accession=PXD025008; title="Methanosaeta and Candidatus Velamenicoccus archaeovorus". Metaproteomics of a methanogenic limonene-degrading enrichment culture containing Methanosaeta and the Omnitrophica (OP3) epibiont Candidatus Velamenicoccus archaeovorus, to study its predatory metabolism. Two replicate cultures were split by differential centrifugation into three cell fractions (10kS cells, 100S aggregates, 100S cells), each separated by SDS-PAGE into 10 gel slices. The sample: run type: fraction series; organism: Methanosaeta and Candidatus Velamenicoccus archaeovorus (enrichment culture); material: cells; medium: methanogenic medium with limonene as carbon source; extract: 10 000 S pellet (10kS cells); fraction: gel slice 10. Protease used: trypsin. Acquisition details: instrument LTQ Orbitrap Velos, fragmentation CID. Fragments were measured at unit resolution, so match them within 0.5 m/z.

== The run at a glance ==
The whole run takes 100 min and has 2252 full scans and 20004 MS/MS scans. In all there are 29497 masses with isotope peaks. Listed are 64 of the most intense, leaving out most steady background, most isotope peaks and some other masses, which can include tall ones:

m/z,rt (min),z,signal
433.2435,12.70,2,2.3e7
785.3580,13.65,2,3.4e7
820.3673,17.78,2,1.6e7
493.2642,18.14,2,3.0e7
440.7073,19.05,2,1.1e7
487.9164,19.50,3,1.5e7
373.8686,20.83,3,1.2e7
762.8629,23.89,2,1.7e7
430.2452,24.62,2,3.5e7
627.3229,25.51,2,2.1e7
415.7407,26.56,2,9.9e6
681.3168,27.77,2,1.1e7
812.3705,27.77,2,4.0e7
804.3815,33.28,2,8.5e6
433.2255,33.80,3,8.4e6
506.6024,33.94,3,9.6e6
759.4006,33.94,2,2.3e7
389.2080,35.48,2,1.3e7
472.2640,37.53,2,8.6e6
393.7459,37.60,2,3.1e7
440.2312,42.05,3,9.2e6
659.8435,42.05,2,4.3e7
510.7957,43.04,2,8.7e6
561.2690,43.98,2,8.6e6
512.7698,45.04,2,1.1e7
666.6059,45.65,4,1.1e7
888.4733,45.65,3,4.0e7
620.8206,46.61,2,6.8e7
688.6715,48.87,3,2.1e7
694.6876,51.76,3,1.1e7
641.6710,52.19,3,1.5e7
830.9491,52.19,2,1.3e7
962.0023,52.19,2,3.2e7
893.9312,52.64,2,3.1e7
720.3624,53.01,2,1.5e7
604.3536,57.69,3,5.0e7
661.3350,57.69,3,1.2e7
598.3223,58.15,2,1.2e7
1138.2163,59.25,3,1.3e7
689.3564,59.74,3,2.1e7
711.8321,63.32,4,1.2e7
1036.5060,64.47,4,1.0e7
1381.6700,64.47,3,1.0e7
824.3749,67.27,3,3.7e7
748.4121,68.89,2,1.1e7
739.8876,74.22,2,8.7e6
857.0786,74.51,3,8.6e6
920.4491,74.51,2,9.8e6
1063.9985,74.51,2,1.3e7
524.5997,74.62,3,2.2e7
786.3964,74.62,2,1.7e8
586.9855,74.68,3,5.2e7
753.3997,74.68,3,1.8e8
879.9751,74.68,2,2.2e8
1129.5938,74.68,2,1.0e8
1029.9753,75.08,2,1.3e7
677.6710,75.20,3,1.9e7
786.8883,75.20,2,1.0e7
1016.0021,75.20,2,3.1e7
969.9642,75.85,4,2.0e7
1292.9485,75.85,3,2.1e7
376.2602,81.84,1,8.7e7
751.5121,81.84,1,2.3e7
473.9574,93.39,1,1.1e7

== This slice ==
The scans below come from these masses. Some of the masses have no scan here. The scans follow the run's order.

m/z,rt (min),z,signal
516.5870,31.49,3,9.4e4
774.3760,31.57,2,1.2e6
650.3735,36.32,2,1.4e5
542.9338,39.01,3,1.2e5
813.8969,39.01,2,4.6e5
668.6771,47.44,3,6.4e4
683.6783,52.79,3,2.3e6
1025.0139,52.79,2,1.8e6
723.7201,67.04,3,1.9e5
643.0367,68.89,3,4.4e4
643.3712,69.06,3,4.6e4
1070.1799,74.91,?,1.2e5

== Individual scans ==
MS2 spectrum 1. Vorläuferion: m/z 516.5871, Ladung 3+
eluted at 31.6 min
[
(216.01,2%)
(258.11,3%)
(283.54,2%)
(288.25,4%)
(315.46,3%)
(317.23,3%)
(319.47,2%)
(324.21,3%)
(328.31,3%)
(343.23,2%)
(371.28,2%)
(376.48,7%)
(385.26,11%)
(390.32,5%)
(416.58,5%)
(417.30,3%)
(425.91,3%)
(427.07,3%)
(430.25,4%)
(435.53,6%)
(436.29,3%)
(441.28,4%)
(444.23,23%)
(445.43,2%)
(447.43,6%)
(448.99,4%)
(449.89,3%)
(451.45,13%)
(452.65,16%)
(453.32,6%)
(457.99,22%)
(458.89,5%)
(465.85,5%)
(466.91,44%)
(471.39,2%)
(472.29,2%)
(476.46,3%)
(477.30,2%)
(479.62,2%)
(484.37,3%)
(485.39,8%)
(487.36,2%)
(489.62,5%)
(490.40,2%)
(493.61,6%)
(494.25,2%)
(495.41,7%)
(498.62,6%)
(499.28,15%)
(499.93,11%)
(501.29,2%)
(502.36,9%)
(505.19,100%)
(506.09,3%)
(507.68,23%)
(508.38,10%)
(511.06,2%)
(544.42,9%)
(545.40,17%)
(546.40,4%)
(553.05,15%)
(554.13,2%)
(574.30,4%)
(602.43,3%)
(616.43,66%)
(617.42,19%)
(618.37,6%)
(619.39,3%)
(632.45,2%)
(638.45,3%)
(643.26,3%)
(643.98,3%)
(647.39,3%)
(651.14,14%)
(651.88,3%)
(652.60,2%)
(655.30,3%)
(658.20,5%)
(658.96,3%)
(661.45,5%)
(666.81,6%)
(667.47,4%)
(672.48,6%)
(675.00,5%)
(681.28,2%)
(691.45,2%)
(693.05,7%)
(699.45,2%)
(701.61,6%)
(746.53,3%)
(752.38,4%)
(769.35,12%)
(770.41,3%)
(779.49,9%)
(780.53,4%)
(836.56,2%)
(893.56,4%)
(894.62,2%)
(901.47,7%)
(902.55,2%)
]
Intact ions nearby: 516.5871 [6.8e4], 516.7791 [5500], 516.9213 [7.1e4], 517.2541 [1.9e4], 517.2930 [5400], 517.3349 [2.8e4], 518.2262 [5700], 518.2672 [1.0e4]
Matched peaks:
317.23,y3+
385.26,b7++
430.25,y4+
444.23,b4+
445.43,b4+ 13C
457.99,b8-H2O++
466.91,b8++
502.36,b9++
545.40,y5+
546.40,y5+ 13C
553.05,y10++
616.43,y6+
617.42,y6+ 13C
655.30,b6+
769.35,b7+
770.41,b7+ 13C
779.49,y7+
780.53,y7+ 13C
893.56,y8+
894.62,y8+ 13C
Peptide call: NTNNPNNYADIAVK (confidence 99%)

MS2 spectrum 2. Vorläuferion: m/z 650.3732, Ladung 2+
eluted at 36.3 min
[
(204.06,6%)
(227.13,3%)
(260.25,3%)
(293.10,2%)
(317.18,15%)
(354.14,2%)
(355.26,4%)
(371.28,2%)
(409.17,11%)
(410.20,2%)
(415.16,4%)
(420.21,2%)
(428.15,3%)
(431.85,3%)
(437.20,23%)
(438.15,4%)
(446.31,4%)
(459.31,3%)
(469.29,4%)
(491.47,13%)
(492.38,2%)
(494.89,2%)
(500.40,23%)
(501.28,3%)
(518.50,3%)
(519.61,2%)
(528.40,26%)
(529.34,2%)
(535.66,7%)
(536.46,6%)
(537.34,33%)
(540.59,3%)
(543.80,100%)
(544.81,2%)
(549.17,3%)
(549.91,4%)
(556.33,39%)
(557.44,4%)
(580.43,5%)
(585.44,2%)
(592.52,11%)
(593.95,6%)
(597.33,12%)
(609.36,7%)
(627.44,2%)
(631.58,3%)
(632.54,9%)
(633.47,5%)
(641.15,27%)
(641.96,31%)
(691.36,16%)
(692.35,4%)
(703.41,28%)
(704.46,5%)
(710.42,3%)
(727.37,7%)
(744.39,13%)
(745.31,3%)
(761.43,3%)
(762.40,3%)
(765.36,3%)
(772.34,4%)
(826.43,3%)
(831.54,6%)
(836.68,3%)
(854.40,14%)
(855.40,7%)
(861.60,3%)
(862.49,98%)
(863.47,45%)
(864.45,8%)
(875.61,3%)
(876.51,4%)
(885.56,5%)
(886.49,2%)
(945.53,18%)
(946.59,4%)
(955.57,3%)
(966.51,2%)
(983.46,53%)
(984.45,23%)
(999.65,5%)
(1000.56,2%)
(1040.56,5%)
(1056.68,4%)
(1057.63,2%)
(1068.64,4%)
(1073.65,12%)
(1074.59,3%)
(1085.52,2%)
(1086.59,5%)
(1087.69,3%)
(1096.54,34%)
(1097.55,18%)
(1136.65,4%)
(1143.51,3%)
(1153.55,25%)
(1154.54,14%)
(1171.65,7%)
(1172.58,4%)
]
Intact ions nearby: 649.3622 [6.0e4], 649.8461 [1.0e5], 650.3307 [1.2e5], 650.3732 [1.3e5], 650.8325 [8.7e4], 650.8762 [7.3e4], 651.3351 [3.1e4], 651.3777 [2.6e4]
Matched peaks:
227.13,b2+
260.25,y2+
355.26,b3+
459.31,y4+
469.29,b4+
537.34,y9++
556.33,y5+
557.44,y5+ 13C
597.33,b5+
641.15,prec-H2O++
703.41,y6+
704.46,y6+ 13C
727.37,b6-NH3+
744.39,b6+
745.31,b6+ 13C
831.54,y7+
945.53,y8+
946.59,y8+ 13C
1040.56,b9+
1073.65,y9+
1074.59,y9+ 13C
1136.65,b10-NH3+
1153.55,b10+
1154.54,b10+ 13C
Peptide call: IIQNQFPAQIK (confidence 99%)

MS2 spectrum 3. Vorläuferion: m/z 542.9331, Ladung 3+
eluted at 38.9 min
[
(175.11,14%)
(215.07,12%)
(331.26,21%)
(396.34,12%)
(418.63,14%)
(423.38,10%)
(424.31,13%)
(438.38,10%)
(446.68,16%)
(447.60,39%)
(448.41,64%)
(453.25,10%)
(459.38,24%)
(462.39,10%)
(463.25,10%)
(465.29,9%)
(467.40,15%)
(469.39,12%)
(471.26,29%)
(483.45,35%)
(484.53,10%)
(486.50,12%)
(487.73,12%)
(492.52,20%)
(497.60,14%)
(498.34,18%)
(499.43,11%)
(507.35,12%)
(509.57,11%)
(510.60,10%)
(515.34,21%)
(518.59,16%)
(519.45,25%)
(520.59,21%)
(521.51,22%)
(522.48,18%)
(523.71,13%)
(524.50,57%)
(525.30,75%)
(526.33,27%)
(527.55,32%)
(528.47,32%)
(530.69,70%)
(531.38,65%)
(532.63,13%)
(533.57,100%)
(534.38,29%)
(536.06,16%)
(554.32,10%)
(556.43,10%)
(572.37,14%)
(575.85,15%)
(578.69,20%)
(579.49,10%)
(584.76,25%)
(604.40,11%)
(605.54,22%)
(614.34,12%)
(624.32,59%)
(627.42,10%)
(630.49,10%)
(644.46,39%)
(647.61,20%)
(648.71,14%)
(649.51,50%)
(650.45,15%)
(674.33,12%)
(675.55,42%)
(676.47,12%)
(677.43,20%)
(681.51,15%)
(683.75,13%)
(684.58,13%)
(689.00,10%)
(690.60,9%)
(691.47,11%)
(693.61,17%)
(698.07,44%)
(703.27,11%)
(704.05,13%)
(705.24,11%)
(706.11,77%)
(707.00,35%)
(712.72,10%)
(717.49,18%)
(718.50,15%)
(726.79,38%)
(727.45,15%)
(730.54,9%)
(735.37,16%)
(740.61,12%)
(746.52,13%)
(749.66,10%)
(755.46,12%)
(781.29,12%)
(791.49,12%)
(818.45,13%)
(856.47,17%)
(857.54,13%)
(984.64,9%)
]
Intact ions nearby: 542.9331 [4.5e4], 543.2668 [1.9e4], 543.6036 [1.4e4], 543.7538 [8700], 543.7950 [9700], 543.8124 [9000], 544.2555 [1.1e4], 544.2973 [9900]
Matched peaks:
175.11,y1+
215.07,b2+
331.26,y3+
453.25,b6-H2O+
459.38,y4+
471.26,b6+
483.45,b10-H2O++
492.52,b10++
528.47,y9++
554.32,b7-H2O+
572.37,b7+
614.34,y11++
644.46,y6+
677.43,b14++
726.79,b15++
735.37,b8+
791.49,y7+
Peptide call: VDGGAATYTFNAQGVR (confidence 99%)

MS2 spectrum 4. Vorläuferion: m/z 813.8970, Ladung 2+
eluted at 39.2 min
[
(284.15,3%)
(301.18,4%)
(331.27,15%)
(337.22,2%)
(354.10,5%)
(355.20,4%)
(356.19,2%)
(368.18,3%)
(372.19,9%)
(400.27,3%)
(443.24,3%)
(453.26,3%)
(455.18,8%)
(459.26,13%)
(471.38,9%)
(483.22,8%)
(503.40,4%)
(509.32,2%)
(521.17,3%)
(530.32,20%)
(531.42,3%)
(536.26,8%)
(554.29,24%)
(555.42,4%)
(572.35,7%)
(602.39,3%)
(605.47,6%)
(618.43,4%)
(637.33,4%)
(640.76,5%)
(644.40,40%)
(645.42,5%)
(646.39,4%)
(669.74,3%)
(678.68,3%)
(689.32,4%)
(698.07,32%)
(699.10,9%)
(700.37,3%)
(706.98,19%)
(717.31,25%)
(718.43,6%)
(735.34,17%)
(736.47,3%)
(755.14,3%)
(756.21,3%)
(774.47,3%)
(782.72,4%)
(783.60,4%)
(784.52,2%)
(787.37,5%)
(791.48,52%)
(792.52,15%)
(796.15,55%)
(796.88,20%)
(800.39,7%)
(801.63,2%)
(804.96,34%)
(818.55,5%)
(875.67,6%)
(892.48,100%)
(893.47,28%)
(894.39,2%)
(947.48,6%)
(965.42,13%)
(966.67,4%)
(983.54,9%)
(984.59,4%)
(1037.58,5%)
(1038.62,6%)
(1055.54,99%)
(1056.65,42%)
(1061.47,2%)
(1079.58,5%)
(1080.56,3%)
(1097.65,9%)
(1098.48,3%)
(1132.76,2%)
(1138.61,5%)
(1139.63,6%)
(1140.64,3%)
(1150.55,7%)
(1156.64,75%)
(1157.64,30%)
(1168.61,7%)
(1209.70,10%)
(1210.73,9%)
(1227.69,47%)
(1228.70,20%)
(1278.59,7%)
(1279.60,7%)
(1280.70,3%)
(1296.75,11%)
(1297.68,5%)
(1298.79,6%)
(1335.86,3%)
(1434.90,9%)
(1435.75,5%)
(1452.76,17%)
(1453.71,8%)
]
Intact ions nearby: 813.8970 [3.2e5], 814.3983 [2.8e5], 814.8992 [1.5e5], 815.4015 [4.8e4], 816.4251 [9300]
Same neutral mass as scan 3, in a different charge state and at about the same time. The peaks in common include scan 3's b6+, b7+, b8+, y3+, y4+, y6+ and y7+.
Matched peaks:
301.18,a4+
331.27,y3+
372.19,a5+
400.27,b5+
443.24,a6+
453.26,b6-H2O+
459.26,y4+
471.38,b6+
530.32,y5+
531.42,y5+ 13C
554.29,b7-H2O+
555.42,b7-H2O+ 13C
572.35,b7+
644.40,y6+
645.42,y6+ 13C
698.07,y14-H2O++
706.98,y14++
717.31,b8-H2O+
718.43,b8-H2O+ 13C
735.34,b8+
736.47,b8+ 13C
774.47,y7-NH3+
791.48,y7+
792.52,y7+ 13C
804.96,prec-H2O++
892.48,y8+
893.47,y8+ 13C
965.42,b10-H2O+
983.54,b10+
984.59,b10+ 13C
1037.58,y9-H2O+
1038.62,y9-NH3+
1055.54,y9+
1056.65,y9+ 13C
1079.58,b11-H2O+
1097.65,b11+
1098.48,b11+ 13C
1138.61,y10-H2O+
1139.63,y10-NH3+
1150.55,b12-H2O+
1156.64,y10+
1157.64,y10+ 13C
1168.61,b12+
1209.70,y11-H2O+
1210.73,y11-H2O+ 13C
1227.69,y11+
1228.70,y11+ 13C
1278.59,b13-H2O+
1296.75,b13+
1297.68,b13+ 13C
1298.79,y12+
1452.76,b15+
1453.71,b15+ 13C
Peptide call: VDGGAATYTFNAQGVR (confidence 99%)

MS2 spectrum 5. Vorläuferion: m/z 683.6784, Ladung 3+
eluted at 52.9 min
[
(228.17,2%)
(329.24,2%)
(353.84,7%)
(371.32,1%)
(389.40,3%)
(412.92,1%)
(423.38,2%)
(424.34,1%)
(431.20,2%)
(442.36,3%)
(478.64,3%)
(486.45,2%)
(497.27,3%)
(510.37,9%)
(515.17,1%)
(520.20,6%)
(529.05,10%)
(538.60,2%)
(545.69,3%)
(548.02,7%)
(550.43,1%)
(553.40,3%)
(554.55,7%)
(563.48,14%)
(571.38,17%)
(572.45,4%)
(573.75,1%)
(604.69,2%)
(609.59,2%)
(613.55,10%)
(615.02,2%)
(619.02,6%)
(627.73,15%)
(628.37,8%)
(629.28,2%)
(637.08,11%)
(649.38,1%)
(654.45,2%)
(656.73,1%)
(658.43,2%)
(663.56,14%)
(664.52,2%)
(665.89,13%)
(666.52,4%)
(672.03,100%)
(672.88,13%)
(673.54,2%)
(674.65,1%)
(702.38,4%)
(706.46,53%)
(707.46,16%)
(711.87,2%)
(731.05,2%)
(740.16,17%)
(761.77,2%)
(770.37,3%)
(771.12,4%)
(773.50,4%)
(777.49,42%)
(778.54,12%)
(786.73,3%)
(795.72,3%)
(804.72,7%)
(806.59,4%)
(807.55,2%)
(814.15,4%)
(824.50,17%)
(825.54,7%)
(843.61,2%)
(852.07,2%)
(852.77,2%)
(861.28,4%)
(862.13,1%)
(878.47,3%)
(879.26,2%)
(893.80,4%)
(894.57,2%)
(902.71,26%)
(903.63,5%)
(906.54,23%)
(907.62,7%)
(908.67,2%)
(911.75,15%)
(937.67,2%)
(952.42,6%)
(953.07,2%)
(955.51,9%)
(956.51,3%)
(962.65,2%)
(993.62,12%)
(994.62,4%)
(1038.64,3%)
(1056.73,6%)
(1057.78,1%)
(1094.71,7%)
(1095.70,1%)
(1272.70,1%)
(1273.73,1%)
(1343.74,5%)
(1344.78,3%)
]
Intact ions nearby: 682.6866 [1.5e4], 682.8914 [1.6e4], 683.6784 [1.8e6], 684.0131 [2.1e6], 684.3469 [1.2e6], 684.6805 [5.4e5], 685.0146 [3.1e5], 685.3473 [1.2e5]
Matched peaks:
228.17,b2+
329.24,b3+
353.84,y6++
389.40,y7++
423.38,y3+
442.36,b4+
497.27,y9++
510.37,y4+
529.05,b10++
548.02,y10++
553.40,b5-H2O+
563.48,b11-H2O++
571.38,b5+
613.55,y11++
627.73,b12-H2O++
628.37,b6+
629.28,b6+ 13C
637.08,b12++
672.03,b13++
706.46,y6+
740.16,y14++
777.49,y7+
778.54,y7+ 13C
806.59,b8-H2O+
807.55,b8-H2O+ 13C
814.15,b16++
824.50,b8+
825.54,b8+ 13C
878.47,b17-H2O++
902.71,y17-H2O++
906.54,y8+
907.62,y8+ 13C
911.75,y17++
955.51,b9+
956.51,b9+ 13C
993.62,y9+
994.62,y9+ 13C
1038.64,b10-H2O+
1056.73,b10+
1057.78,b10+ 13C
1094.71,y10+
1095.70,y10+ 13C
1272.70,b12+
1273.73,b12+ 13C
1343.74,b13+
1344.78,b13+ 13C
Peptide call: VQTLEGPVMTSEAPVSFEK (confidence 99%)

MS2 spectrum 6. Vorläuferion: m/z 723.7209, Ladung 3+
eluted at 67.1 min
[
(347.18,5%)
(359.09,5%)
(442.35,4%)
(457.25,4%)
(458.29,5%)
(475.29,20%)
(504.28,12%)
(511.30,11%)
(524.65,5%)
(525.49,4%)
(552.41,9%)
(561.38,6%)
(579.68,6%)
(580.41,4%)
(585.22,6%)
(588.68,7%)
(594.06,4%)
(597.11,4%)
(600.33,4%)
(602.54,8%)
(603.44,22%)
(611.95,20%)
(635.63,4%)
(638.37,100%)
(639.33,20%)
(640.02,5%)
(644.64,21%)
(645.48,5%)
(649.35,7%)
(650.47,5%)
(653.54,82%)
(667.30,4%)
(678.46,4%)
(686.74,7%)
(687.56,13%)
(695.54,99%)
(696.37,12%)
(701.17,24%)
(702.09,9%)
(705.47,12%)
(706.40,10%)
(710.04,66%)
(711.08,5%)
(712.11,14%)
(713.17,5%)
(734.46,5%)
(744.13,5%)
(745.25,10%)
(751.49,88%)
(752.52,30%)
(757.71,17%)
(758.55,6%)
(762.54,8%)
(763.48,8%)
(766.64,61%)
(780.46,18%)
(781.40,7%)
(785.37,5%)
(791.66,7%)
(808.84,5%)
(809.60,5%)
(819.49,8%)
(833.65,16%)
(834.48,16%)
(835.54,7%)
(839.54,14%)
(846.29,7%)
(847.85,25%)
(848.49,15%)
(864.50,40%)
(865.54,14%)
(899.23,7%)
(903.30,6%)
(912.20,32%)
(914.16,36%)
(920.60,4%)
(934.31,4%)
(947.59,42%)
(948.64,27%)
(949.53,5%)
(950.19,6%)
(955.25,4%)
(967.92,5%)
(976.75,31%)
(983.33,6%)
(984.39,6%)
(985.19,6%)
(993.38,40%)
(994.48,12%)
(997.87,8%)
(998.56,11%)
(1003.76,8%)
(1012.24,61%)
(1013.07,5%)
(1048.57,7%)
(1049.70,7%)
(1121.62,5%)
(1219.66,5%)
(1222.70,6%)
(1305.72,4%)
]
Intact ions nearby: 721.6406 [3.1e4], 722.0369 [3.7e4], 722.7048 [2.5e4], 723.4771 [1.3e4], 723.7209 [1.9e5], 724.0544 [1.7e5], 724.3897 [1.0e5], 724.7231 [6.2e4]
Matched peaks:
347.18,y3+
457.25,y4-H2O+
458.29,y4-NH3+
475.29,y4+
552.41,y9-H2O++
561.38,y9++
611.95,y10++
638.37,y5+
639.33,y5+ 13C
653.54,b11++
710.04,b12++
734.46,y6-NH3+
751.49,y6+
752.52,y6+ 13C
766.64,b13++
834.48,b7+
835.54,b7+ 13C
847.85,b14++
864.50,y7+
865.54,y7+ 13C
912.20,b15++
947.59,b8+
948.64,b8+ 13C
976.75,b16++
993.38,y8+
994.48,y8+ 13C
1012.24,b17++
1048.57,b9+
1121.62,y9+
1222.70,y10+
1305.72,b11+
Peptide call: KSYLNDLITQELIYQEAK (confidence 99%)

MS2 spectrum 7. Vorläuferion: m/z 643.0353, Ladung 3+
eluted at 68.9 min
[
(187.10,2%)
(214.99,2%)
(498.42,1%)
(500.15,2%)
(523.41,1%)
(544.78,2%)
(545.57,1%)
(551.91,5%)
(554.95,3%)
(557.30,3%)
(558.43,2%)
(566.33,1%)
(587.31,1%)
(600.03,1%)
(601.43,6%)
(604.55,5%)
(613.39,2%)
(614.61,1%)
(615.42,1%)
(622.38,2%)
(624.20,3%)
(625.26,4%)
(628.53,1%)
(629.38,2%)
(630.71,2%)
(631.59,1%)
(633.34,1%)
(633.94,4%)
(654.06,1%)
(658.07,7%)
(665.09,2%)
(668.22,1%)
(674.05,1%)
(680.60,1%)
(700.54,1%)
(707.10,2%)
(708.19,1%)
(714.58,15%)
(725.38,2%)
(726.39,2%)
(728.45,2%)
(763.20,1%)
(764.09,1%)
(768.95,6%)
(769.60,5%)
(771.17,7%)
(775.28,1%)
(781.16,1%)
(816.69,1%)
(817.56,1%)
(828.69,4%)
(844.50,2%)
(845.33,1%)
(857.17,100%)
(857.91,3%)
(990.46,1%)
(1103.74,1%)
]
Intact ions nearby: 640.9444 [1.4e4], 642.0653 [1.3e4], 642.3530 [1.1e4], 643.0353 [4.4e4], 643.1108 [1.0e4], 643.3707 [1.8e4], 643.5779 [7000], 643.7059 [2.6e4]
Matched peaks:
551.91,y10++
601.43,y11++
658.07,y12++
714.58,y13++
771.17,y14++
828.69,y15++
857.17,y16++
Peptide call: TLGDILIVGLNSDVSVRR (confidence 90%)

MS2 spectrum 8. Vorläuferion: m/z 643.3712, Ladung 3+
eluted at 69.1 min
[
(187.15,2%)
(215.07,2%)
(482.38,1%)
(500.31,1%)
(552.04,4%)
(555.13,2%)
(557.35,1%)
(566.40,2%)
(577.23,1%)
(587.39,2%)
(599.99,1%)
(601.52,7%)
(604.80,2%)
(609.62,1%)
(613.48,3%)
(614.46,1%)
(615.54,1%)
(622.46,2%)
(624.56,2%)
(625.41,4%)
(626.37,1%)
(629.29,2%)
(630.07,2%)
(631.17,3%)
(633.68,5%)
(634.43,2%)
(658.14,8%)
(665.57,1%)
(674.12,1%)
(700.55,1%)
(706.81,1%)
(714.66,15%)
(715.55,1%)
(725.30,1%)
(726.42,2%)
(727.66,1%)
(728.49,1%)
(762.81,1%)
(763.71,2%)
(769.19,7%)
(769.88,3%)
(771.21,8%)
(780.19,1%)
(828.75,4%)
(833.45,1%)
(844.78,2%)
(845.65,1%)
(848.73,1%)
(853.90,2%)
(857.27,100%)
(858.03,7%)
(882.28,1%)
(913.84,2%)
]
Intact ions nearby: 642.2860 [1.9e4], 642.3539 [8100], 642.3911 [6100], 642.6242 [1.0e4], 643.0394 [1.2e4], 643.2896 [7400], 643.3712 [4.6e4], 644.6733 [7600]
Matched peaks:
552.04,y10++
601.52,y11++
613.48,b6+
614.46,b6+ 13C
658.14,y12++
714.66,y13++
771.21,y14++
828.75,y15++
857.27,y16++
Peptide call: TLGDILIVGLNSDVSVRR via the M+1 peak (confidence 99%)

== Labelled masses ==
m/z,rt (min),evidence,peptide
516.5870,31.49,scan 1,NTNNPNNYADIAVK
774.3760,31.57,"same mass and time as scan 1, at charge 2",NTNNPNNYADIAVK
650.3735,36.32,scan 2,IIQNQFPAQIK
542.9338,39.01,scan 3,VDGGAATYTFNAQGVR
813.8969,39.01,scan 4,VDGGAATYTFNAQGVR
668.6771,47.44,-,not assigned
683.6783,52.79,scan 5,VQTLEGPVMTSEAPVSFEK
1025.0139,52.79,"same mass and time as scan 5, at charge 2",VQTLEGPVMTSEAPVSFEK
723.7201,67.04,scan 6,KSYLNDLITQELIYQEAK
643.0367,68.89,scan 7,TLGDILIVGLNSDVSVRR
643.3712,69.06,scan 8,TLGDILIVGLNSDVSVRR via the M+1 peak
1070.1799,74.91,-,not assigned